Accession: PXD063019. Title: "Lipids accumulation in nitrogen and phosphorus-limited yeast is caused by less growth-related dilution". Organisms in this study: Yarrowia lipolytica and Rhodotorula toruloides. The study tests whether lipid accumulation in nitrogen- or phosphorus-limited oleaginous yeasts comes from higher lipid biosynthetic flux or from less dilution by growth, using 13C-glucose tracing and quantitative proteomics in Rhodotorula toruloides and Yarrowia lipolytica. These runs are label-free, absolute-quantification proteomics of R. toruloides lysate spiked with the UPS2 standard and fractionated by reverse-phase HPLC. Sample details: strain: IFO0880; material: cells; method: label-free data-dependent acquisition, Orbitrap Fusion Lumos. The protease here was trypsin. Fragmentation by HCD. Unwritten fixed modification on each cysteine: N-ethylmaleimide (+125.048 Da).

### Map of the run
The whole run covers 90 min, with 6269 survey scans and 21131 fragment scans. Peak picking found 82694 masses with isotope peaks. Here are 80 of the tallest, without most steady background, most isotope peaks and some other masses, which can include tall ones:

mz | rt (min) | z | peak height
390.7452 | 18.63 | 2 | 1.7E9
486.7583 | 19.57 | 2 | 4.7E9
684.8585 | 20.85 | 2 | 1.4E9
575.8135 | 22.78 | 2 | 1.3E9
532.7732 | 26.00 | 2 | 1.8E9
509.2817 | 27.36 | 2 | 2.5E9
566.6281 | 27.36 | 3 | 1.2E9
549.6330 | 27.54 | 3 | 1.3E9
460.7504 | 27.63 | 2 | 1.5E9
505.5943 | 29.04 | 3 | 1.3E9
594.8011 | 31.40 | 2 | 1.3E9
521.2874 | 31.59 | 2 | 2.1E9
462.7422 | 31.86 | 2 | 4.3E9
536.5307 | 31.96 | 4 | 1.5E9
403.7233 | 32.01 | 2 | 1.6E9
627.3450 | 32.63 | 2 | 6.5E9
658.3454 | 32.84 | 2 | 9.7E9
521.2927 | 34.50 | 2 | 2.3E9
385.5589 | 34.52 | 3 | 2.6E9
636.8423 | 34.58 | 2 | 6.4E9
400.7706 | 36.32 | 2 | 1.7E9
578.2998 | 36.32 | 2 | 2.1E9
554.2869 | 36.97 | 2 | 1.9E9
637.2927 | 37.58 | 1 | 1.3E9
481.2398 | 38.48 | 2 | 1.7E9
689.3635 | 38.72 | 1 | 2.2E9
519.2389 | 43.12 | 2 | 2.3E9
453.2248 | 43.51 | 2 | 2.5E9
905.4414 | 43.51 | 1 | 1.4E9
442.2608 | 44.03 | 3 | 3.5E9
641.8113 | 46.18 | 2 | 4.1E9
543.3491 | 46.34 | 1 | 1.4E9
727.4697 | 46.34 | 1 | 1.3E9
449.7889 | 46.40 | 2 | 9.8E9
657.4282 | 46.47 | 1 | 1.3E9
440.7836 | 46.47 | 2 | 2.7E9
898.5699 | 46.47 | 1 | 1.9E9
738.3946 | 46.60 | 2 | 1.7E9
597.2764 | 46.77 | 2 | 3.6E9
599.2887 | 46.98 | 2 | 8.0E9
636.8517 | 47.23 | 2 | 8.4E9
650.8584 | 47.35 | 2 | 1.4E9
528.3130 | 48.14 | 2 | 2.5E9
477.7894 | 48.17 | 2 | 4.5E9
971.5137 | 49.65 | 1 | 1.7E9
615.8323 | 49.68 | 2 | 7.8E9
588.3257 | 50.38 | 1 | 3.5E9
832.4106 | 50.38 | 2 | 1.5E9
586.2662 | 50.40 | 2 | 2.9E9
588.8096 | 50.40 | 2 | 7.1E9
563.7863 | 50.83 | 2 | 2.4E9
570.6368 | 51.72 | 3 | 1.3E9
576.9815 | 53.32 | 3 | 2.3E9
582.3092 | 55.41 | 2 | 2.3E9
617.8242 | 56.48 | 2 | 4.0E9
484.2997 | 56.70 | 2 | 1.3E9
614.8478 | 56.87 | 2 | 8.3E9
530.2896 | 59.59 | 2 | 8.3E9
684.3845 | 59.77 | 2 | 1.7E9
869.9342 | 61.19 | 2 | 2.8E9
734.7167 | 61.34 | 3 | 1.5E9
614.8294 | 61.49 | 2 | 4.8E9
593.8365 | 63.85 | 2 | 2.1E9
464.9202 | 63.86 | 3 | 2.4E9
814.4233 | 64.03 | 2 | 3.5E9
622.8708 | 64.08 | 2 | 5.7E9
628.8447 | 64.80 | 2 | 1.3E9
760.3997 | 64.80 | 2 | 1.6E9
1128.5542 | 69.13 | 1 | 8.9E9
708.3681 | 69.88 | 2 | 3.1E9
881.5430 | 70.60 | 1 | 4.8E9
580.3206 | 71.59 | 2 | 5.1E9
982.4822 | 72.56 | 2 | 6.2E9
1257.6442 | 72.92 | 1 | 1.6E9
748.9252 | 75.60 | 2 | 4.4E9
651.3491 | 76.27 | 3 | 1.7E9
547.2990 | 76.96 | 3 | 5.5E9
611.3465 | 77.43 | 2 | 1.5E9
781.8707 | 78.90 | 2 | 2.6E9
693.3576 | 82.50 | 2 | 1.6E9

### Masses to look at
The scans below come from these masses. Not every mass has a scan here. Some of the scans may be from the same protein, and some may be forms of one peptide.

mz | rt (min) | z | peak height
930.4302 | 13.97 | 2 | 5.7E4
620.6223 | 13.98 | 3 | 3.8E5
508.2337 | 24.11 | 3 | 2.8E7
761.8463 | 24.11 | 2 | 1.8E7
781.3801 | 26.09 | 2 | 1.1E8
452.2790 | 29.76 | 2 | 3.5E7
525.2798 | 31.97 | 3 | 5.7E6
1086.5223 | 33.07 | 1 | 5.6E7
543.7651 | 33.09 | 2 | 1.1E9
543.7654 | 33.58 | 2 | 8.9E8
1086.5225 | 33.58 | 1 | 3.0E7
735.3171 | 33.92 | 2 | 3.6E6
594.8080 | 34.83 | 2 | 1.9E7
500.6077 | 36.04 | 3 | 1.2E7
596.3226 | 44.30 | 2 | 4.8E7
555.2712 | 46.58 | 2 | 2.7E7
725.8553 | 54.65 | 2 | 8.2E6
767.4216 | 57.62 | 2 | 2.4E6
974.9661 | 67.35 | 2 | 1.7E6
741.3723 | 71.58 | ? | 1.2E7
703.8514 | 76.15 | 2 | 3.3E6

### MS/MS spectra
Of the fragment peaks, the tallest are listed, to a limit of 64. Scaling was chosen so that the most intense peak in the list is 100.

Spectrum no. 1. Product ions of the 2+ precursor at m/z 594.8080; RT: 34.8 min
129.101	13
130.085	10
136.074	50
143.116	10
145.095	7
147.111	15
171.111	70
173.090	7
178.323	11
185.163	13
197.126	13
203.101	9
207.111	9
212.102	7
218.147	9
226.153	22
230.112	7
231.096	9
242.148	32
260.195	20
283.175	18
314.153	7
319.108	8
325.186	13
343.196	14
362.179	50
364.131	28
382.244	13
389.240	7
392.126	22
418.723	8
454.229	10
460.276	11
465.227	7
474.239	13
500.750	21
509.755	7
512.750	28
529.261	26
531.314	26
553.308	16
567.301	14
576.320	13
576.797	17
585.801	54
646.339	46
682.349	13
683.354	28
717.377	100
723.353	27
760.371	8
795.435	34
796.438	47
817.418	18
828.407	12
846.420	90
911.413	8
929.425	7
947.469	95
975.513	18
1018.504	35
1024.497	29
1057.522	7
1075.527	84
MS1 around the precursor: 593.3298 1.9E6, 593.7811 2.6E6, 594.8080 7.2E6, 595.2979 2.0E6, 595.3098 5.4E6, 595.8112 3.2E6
Assignment: LGATEADAAEIK
Estimated probability: 0.99
Identified fragments:
- 147.111: y1
- 260.195: y2
- 389.240: y3
- 460.276: y4
- 531.314: y5
- 646.339: y6
- 717.377: y7
- 846.420: y8
- 947.469: y9
- 474.239: y9^2
- 1018.504: y10
- 509.755: y10^2
- 1075.527: y11
- 171.111: b2
- 242.148: b3
- 343.196: b4
- 929.425: b10
- 129.101: y1-18
- 130.085: y1-17
- 828.407: y8-18
- 465.227: y9-18^2
- 500.750: y10-18^2
- 1057.522: y11-18
- 529.261: y11-18^2
- 325.186: b4-18
- 454.229: b5-18
- 911.413: b10-18
- 1024.497: b11-18
- 143.116: a2
- 585.801: prec-18^2
- 173.090: internal AT
- 203.101: internal TE-28
- 212.102: internal GAT-18
- 230.112: internal GAT
- 231.096: internal TE

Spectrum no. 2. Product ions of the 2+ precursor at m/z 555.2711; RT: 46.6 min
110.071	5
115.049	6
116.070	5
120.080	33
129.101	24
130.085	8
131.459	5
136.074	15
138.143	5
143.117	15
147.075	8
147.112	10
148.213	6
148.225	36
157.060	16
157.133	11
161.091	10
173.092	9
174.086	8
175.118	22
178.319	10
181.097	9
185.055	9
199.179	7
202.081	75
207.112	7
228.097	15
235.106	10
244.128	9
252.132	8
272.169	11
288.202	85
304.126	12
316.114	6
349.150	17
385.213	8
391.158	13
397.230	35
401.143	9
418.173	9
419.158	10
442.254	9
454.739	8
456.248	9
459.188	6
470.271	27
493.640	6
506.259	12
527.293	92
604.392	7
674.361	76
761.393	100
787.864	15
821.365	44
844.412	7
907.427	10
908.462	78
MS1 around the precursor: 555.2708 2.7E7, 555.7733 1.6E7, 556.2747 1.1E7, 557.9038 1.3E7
Assignment: SNFSFGPTPR
Estimated probability: 0.99
Identified fragments:
- 175.118: y1
- 272.169: y2
- 470.271: y4
- 527.293: y5
- 674.361: y6
- 761.393: y7
- 908.462: y8
- 454.739: y8^2
- 202.081: b2
- 349.150: b3
- 185.055: b2-17
- 418.173: b4-18
- 419.158: b4-17
- 174.086: a2
- 207.112: internal FS-28
- 235.106: internal FS
- 120.080: imm F

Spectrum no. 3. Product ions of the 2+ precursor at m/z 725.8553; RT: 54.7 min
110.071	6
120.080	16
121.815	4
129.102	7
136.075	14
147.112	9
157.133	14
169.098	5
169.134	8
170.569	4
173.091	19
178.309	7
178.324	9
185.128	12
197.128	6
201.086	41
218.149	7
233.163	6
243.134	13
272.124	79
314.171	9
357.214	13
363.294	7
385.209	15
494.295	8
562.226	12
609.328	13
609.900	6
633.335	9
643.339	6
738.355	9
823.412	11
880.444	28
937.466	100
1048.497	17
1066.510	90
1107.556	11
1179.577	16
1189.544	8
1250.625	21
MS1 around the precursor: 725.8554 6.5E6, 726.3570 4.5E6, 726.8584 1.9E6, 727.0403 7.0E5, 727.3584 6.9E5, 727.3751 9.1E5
Assignment: AEALEGGVDDYLAK
Estimated probability: 0.99
Identified fragments:
- 147.112: y1
- 218.149: y2
- 494.295: y4
- 609.328: y5
- 823.412: y7
- 880.444: y8
- 937.466: y9
- 1066.510: y10
- 1179.577: y11
- 1250.625: y12
- 201.086: b2
- 272.124: b3
- 385.209: b4
- 129.102: y1-18
- 1048.497: y10-18
- 173.091: a2
- 357.214: a4
- 157.133: internal AL-28
- 185.128: internal AL
- 243.134: internal LE
- 314.171: internal EAL
- 136.075: imm Y

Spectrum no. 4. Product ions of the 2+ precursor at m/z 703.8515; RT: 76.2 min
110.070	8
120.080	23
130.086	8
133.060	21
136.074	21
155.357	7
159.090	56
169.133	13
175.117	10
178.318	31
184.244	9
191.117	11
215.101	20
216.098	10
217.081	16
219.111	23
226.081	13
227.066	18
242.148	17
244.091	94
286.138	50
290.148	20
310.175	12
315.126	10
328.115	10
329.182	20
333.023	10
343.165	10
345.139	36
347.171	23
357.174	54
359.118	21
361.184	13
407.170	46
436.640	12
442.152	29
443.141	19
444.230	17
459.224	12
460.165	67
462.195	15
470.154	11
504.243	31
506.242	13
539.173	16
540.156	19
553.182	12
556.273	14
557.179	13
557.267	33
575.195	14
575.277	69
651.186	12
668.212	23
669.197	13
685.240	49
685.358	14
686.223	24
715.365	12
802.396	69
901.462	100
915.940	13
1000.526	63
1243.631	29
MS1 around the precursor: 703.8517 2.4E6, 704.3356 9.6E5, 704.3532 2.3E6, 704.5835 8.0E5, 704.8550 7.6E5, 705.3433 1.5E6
Assignment: YGWVVSLYEYK
Estimated probability: 0.95
Identified fragments:
- 310.175: y2
- 715.365: y5
- 802.396: y6
- 901.462: y7
- 1000.526: y8
- 1243.631: y10
- 407.170: b3
- 506.242: b4
- 130.086: y1-17
- 136.074: imm Y
- 159.090: imm W

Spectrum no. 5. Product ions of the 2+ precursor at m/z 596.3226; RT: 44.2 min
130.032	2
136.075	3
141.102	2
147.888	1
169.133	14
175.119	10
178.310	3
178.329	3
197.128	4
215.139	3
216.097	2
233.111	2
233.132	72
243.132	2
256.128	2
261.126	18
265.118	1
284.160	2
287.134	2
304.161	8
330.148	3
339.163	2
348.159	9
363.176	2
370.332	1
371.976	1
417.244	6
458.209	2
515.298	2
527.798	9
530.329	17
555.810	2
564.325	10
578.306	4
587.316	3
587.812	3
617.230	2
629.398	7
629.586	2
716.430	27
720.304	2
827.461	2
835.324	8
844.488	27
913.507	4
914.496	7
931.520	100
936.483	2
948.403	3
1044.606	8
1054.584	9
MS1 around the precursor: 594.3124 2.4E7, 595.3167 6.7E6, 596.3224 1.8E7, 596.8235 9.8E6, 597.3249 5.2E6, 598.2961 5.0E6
Assignment: M(+15.99)ISQSVLIER
Estimated probability: 0.99
Identified fragments:
- 175.119: y1
- 304.161: y2
- 417.244: y3
- 530.329: y4
- 629.398: y5
- 716.430: y6
- 844.488: y7
- 931.520: y8
- 1044.606: y9
- 261.126: b2
- 348.159: b3
- 287.134: y2-17
- 827.461: y7-17
- 913.507: y8-18
- 914.496: y8-17
- 197.128: b2-64
- 284.160: b3-64
- 330.148: b3-18
- 458.209: b4-18
- 233.132: a2
- 564.325: prec-64^2
- 587.316: prec-18^2
- 587.812: prec-17^2
- 215.139: internal IE-28
- 216.097: internal SQ
- 243.132: internal IE

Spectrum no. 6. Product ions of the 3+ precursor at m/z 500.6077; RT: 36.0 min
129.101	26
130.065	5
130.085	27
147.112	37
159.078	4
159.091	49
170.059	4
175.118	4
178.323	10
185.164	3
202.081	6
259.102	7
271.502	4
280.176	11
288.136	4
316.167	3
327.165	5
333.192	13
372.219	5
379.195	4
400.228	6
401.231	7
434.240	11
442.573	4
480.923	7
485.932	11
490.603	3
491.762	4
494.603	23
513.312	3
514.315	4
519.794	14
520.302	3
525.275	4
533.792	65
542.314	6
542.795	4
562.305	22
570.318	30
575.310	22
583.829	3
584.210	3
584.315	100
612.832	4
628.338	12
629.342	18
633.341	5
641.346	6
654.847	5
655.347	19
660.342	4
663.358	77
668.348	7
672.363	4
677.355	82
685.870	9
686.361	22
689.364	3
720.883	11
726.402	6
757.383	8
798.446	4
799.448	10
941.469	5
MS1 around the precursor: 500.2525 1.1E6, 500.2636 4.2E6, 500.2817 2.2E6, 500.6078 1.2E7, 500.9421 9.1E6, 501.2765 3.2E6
Assignment: RFVRPSPPETWK
Estimated probability: 0.99
Identified fragments:
- 147.112: y1
- 333.192: y2
- 434.240: y3
- 757.383: y6
- 379.195: y6^2
- 941.469: y8
- 672.363: y11^2
- 280.176: b4^2
- 372.219: b6^2
- 533.792: b9^2
- 584.315: b10^2
- 677.355: b11^2
- 129.101: y1-18
- 130.085: y1-17
- 316.167: y2-17
- 663.358: y11-18^2
- 542.314: b4-17
- 726.402: b6-17
- 525.275: b9-17^2
- 575.310: b10-18^2
- 668.348: b11-18^2
- 494.603: prec-18^3
- 288.136: internal TW
- 159.091: imm W
Likely also present: SNGIDLPQR/2 at m/z 500.26, with y1 175.118, b2 202.081, b3 259.102, y3 400.228, y4 513.312, y5 628.338, y7 798.446

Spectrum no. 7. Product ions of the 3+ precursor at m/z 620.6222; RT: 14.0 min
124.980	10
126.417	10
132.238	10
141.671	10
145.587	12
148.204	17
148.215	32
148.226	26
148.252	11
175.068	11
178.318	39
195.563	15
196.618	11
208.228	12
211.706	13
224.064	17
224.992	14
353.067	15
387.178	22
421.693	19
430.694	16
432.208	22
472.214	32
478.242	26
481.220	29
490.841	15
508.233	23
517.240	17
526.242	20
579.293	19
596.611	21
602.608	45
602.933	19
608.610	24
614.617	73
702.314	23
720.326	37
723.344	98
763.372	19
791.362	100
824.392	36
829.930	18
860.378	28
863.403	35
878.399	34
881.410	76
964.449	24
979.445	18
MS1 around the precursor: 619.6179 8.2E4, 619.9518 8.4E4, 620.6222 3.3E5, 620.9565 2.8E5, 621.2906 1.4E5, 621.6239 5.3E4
Assignment: SRQSSSSASTGTGSTATMR
Estimated probability: 0.90
Identified fragments:
- 478.242: y4
- 579.293: y5
- 723.344: y7
- 824.392: y8
- 881.410: y9
- 720.326: b7
- 791.362: b8
- 878.399: b9
- 979.445: b10
- 863.403: y9-18
- 432.208: y9-18^2
- 964.449: y10-18
- 526.242: y11-18^2
- 702.314: b7-18
- 387.178: b8-18^2
- 860.378: b9-18
- 430.694: b9-18^2
- 481.220: b10-18^2
- 763.372: a8
- 614.617: prec-18^3

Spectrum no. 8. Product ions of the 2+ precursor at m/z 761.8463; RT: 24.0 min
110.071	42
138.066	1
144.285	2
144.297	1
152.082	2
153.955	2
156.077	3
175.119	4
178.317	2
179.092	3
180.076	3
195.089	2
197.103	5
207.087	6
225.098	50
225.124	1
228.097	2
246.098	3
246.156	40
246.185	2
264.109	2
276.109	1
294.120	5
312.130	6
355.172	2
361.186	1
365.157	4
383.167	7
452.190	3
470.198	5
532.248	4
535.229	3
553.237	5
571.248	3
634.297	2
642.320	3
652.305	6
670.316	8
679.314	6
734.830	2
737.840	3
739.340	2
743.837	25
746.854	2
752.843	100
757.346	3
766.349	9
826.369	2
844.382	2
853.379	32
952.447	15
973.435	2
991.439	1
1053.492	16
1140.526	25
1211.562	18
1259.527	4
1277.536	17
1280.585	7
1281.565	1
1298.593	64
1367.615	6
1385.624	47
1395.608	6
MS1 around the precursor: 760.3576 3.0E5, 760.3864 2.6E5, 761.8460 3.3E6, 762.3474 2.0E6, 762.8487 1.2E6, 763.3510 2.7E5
Assignment: HSSASTVSSFGNDAR
Estimated probability: 0.99
Identified fragments:
- 175.119: y1
- 246.156: y2
- 361.186: y3
- 532.248: y5
- 679.314: y6
- 766.349: y7
- 853.379: y8
- 952.447: y9
- 1053.492: y10
- 1140.526: y11
- 1211.562: y12
- 1298.593: y13
- 1385.624: y14
- 225.098: b2
- 312.130: b3
- 383.167: b4
- 470.198: b5
- 571.248: b6
- 670.316: b7
- 757.346: b8
- 844.382: b9
- 991.439: b10
- 1277.536: b13
- 1280.585: y13-18
- 1281.565: y13-17
- 1367.615: y14-18
- 207.087: b2-18
- 294.120: b3-18
- 365.157: b4-18
- 452.190: b5-18
- 553.237: b6-18
- 652.305: b7-18
- 739.340: b8-18
- 826.369: b9-18
- 973.435: b10-18
- 1259.527: b13-18
- 197.103: a2
- 355.172: a4
- 642.320: a7
- 752.843: prec-18^2
- 110.071: imm H

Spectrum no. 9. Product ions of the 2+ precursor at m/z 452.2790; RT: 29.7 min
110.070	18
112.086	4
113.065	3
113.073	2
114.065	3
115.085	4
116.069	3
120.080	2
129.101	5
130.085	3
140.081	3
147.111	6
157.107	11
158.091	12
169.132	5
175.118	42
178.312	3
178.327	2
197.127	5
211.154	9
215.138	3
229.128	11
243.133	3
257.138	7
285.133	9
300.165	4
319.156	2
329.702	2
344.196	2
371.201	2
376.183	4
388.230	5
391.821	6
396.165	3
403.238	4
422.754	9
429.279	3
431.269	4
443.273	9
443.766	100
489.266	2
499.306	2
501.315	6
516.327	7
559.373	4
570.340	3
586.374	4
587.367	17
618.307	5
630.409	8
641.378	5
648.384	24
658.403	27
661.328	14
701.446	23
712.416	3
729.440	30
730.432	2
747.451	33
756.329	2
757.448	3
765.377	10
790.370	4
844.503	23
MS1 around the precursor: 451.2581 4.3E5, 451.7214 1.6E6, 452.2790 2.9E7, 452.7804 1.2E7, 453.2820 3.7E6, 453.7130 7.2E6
Assignment: RVFLAAAR
Estimated probability: 0.99
Identified fragments:
- 175.118: y1
- 388.230: y4
- 501.315: y5
- 648.384: y6
- 747.451: y7
- 516.327: b4
- 587.367: b5
- 658.403: b6
- 329.702: b6^2
- 729.440: b7
- 157.107: y1-18
- 158.091: y1-17
- 229.128: y2-17
- 300.165: y3-17
- 371.201: y4-17
- 730.432: y7-17
- 499.306: b4-17
- 570.340: b5-17
- 641.378: b6-17
- 712.416: b7-17
- 559.373: a5
- 630.409: a6
- 701.446: a7
- 443.273: prec-18^2
- 443.766: prec-17^2
- 112.086: imm R-17
- 120.080: imm F

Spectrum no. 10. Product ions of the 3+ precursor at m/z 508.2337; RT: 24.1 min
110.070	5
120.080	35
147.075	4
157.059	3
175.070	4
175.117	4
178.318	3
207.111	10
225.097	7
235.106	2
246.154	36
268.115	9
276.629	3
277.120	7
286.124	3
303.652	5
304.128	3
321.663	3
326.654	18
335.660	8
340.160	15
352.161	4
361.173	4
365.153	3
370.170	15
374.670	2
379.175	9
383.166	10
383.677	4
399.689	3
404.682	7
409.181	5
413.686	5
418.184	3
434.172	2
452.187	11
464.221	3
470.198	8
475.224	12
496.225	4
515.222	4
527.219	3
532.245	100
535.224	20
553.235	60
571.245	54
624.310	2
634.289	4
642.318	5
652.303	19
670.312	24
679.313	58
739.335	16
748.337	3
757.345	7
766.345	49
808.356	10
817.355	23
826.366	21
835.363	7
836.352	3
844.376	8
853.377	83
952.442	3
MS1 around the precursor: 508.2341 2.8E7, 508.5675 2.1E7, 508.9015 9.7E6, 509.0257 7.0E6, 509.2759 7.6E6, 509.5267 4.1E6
The same neutral mass as scan 8, in a different charge state and at about the same time. Recurring here: that scan's b9, y1, y2, y5, y6, y7, y8 and y9.
Assignment: HSSASTVSSFGNDAR
Estimated probability: 0.99
Identified fragments:
- 175.117: y1
- 246.154: y2
- 475.224: y4
- 532.245: y5
- 679.313: y6
- 340.160: y6^2
- 766.345: y7
- 383.677: y7^2
- 853.377: y8
- 952.442: y9
- 225.097: b2
- 383.166: b4
- 470.198: b5
- 571.245: b6
- 286.124: b6^2
- 670.312: b7
- 335.660: b7^2
- 757.345: b8
- 379.175: b8^2
- 844.376: b9
- 496.225: b10^2
- 515.222: y5-17
- 748.337: y7-18
- 374.670: y7-18^2
- 835.363: y8-18
- 836.352: y8-17
- 418.184: y8-18^2
- 365.153: b4-18
- 452.187: b5-18
- 553.235: b6-18
- 277.120: b6-18^2
- 652.303: b7-18
- 326.654: b7-18^2
- 739.335: b8-18
- 370.170: b8-18^2
- 826.366: b9-18
- 413.686: b9-18^2
- 642.318: a7
- 147.075: internal SS-28
- 157.059: internal SS-18
- 175.070: internal SS
- 207.111: internal SF-28
- 235.106: internal SF
- 110.070: imm H
- 120.080: imm F

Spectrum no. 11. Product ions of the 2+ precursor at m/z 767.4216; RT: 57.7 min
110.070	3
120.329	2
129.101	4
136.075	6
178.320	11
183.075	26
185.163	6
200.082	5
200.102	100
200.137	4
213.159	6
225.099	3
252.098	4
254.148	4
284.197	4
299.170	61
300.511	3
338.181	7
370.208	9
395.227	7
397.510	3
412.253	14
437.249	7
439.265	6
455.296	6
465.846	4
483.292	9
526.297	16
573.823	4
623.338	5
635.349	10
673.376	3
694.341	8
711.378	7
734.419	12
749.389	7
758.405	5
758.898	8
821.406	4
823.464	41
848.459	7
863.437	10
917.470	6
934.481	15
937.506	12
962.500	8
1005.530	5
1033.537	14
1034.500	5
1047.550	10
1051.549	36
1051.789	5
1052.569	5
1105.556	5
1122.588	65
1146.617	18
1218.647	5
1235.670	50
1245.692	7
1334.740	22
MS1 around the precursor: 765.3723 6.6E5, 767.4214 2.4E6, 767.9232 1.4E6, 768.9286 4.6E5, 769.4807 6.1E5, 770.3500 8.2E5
Assignment: AQVLANNPTVSHLVA
Estimated probability: 0.99
Identified fragments:
- 439.265: y4
- 526.297: y5
- 823.464: y8
- 937.506: y9
- 1051.549: y10
- 1122.588: y11
- 1235.670: y12
- 1334.740: y13
- 200.102: b2
- 299.170: b3
- 412.253: b4
- 483.292: b5
- 711.378: b7
- 284.197: y3-18
- 1033.537: y10-18
- 1105.556: y11-17
- 1218.647: y12-17
- 183.075: b2-17
- 395.227: b4-17
- 455.296: a5
- 185.163: internal VL-28
- 213.159: internal VL
- 225.099: internal SH
- 338.181: internal SHL
- 437.249: internal VSHL
- 635.349: internal PTVSHL
- 110.070: imm H

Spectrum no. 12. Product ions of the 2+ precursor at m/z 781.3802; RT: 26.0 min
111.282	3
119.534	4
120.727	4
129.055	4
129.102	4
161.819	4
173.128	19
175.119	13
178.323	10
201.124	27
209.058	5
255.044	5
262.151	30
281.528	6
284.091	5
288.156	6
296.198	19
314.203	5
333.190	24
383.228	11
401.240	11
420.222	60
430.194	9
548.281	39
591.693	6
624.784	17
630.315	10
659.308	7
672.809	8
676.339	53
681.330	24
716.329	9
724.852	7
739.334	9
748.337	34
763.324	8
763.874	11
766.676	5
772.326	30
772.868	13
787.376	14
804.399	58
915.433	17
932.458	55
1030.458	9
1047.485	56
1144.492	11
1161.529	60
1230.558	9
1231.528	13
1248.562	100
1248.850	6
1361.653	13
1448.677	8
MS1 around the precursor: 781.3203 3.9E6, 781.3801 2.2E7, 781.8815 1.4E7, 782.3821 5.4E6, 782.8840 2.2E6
Assignment: LSLSNDQQQQSASR
Estimated probability: 0.99
Identified fragments:
- 175.119: y1
- 262.151: y2
- 333.190: y3
- 420.222: y4
- 548.281: y5
- 676.339: y6
- 804.399: y7
- 932.458: y8
- 1047.485: y9
- 1161.529: y10
- 1248.562: y11
- 624.784: y11^2
- 1361.653: y12
- 681.330: y12^2
- 1448.677: y13
- 201.124: b2
- 401.240: b4
- 630.315: b6
- 659.308: y6-17
- 787.376: y7-17
- 915.433: y8-17
- 1030.458: y9-17
- 1144.492: y10-17
- 1230.558: y11-18
- 1231.528: y11-17
- 672.809: y12-17^2
- 716.329: y13-17^2
- 296.198: b3-18
- 383.228: b4-18
- 173.128: a2
- 772.868: prec-17^2
- 288.156: internal SLS
- 430.194: internal LSND

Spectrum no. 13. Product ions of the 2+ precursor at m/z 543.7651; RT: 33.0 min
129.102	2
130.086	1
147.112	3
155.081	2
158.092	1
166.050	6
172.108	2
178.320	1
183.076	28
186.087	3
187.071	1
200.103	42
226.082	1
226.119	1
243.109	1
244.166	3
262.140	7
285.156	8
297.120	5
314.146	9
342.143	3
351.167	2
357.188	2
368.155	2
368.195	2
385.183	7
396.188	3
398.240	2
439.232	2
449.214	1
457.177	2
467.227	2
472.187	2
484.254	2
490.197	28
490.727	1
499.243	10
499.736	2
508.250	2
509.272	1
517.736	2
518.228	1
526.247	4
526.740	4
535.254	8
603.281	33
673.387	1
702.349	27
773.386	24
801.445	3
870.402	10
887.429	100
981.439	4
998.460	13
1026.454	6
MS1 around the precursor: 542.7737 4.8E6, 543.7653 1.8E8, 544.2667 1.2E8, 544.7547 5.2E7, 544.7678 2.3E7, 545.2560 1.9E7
Assignment: AQNAVICDK
Estimated probability: 0.99
Identified fragments:
- 147.112: y1
- 262.140: y2
- 490.197: y3
- 603.281: y4
- 702.349: y5
- 773.386: y6
- 887.429: y7
- 508.250: y8^2
- 200.103: b2
- 314.146: b3
- 385.183: b4
- 484.254: b5
- 129.102: y1-18
- 130.086: y1-17
- 472.187: y3-18
- 870.402: y7-17
- 998.460: y8-17
- 499.243: y8-18^2
- 499.736: y8-17^2
- 183.076: b2-17
- 297.120: b3-17
- 368.155: b4-17
- 467.227: b5-17
- 172.108: a2
- 357.188: a4
- 535.254: prec-17^2
- 158.092: internal NA-28
- 186.087: internal NA
- 243.109: internal QN
- 285.156: internal NAV
- 398.240: internal NAVI
- 457.177: internal ICD

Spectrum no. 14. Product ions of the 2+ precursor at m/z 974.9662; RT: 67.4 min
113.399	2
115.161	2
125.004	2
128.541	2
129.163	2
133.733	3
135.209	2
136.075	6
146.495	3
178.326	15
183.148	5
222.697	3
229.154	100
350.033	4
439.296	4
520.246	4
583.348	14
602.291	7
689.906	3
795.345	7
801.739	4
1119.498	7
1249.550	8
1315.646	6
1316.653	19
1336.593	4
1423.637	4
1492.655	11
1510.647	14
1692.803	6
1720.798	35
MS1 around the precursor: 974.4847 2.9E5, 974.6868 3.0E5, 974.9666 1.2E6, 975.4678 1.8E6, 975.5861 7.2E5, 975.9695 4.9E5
Assignment: YTSHLPNGTYDSSSPIPL
Estimated probability: 0.90
Identified fragments:
- 229.154: y2
- 439.296: y4
- 602.291: b5
- 1249.550: b11
- 1336.593: b12
- 1423.637: b13
- 1510.647: b14
- 1720.798: b16
- 1492.655: b14-18
- 795.345: b15-18^2
- 1692.803: a16
- 136.075: imm Y

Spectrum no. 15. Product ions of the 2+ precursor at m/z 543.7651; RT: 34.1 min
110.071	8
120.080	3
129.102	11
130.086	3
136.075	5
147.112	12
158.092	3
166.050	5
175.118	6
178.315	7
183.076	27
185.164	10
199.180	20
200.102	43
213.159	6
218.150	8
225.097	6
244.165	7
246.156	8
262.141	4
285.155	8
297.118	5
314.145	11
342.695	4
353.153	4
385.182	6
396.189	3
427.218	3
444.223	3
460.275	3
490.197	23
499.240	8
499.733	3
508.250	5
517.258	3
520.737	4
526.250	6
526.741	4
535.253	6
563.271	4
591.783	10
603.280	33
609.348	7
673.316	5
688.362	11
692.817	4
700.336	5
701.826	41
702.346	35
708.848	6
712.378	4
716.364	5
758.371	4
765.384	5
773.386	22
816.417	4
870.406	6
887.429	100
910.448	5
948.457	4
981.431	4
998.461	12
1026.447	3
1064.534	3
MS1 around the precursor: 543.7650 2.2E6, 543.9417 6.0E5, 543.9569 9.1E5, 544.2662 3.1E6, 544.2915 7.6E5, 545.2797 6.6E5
Same precursor as scan 13. Recurring here: scan 13's y1, y2, y3, y4, y5, y6, y7 and y8^2.
Assignment: AQNAVICDK
Estimated probability: 0.99
Identified fragments:
- 147.112: y1
- 262.141: y2
- 490.197: y3
- 603.280: y4
- 702.346: y5
- 773.386: y6
- 887.429: y7
- 444.223: y7^2
- 508.250: y8^2
- 200.102: b2
- 314.145: b3
- 385.182: b4
- 129.102: y1-18
- 130.086: y1-17
- 870.406: y7-17
- 998.461: y8-17
- 499.240: y8-18^2
- 499.733: y8-17^2
- 183.076: b2-17
- 297.118: b3-17
- 535.253: prec-17^2
- 185.164: internal VI-28
- 213.159: internal VI
- 285.155: internal NAV

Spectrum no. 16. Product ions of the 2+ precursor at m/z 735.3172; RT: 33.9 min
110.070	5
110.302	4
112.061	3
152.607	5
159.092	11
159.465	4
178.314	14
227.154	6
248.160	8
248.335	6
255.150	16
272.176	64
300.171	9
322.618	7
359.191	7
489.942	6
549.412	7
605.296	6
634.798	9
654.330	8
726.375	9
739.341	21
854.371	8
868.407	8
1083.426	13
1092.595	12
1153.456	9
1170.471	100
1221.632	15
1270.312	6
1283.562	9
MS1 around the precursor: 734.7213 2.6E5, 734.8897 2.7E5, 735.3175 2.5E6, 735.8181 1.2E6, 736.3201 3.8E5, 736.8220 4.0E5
Assignment: WISNDDGETYNR
Estimated probability: 0.90
Identified fragments:
- 739.341: y6
- 854.371: y7
- 1083.426: y9
- 1170.471: y10
- 1283.562: y11
- 300.171: b2
- 1153.456: y10-17
- 272.176: a2
- 159.092: imm W

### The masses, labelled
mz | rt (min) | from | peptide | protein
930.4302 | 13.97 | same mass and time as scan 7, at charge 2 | SRQSSSSASTGTGSTATMR | histidine kinase (A0A0K3CB90)
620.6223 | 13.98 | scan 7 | SRQSSSSASTGTGSTATMR | histidine kinase (A0A0K3CB90)
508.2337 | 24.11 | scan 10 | HSSASTVSSFGNDAR | protein kinase C (A0A0K3CMC6)
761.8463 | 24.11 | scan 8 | HSSASTVSSFGNDAR | protein kinase C (A0A0K3CMC6)
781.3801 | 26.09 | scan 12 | LSLSNDQQQQSASR | protein kinase C (A0A0K3CMC6)
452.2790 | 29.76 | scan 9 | RVFLAAAR | protein kinase C (A0A0K3CMC6)
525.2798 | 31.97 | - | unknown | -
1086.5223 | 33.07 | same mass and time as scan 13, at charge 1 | AQNAVICDK | 40S ribosomal protein S25 (A0A0K3CFF0)
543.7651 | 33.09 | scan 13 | AQNAVICDK | 40S ribosomal protein S25 (A0A0K3CFF0)
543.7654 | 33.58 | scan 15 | AQNAVICDK | 40S ribosomal protein S25 (A0A0K3CFF0)
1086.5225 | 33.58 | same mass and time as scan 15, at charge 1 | AQNAVICDK | 40S ribosomal protein S25 (A0A0K3CFF0)
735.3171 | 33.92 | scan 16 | WISNDDGETYNR | Alpha-1,2-mannosyltransferase (A0A0K3CPF5)
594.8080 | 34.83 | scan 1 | LGATEADAAEIK | protein kinase C (A0A0K3CMC6)
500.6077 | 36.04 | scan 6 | RFVRPSPPETWK | BY PROTMAP: gi|472580555|gb|EMS18347.1| carboxylesterase type B [Rhodosporidium toruloides NP11] gi|647401877|emb|CDR48232.1| RHTO0S16e04104g1_1 [Rhodosporidium toruloides] (A0A0K3CCQ5)
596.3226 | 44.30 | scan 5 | M(+15.99)ISQSVLIER | 40S ribosomal protein S25 (A0A0K3CFF0)
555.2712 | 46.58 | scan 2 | SNFSFGPTPR | histidine kinase (A0A0K3CB90)
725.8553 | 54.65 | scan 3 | AEALEGGVDDYLAK | histidine kinase (A0A0K3CB90)
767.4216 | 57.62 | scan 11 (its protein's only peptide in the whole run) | AQVLANNPTVSHLVA | Xylanolytic transcriptional activator regulatory domain-containing protein (A0A2T0A708) (rests on one peptide)
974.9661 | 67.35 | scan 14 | YTSHLPNGTYDSSSPIPL | BY PROTMAP: gi|472580555|gb|EMS18347.1| carboxylesterase type B [Rhodosporidium toruloides NP11] gi|647401877|emb|CDR48232.1| RHTO0S16e04104g1_1 [Rhodosporidium toruloides] (A0A0K3CCQ5)
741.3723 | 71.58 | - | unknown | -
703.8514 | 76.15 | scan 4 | YGWVVSLYEYK | Alpha-1,2-mannosyltransferase (A0A0K3CPF5)

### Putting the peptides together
- Scans 1, 8, 9, 10 and 12: 4 peptides of protein kinase C (FGENESH: predicted gene_14.205, A0A0K3CMC6). These scans cover residues 1155-1168, 1200-1214, 1439-1446 and 1632-1643 of its 1715 residues.
- Scans 2, 3 and 7: 3 peptides of histidine kinase (FGENESH: predicted gene_3.209, A0A0K3CB90). These scans cover residues 394-403, 805-823 and 1386-1399 of its 2057 residues.
- Scans 4 and 16: 2 peptides of Alpha-1,2-mannosyltransferase (FGENESH: predicted gene_13.21, A0A0K3CPF5). These scans cover residues 245-255 and 284-295 of its 409 residues.
- Scans 5, 13 and 15: 2 peptides of 40S ribosomal protein S25 (FGENESH: predicted gene_6.471, A0A0K3CFF0). These scans cover residues 73-81 and 96-105 of its 145 residues.
- Scans 6 and 14: 2 peptides of BY PROTMAP: gi|472580555|gb|EMS18347.1| carboxylesterase type B [Rhodosporidium toruloides NP11] gi|647401877|emb|CDR48232.1| RHTO0S16e04104g1_1 [Rhodosporidium toruloides] (FGENESH: predicted gene_6.322, A0A0K3CCQ5). These scans cover residues 57-68 and 388-405 of its 560 residues.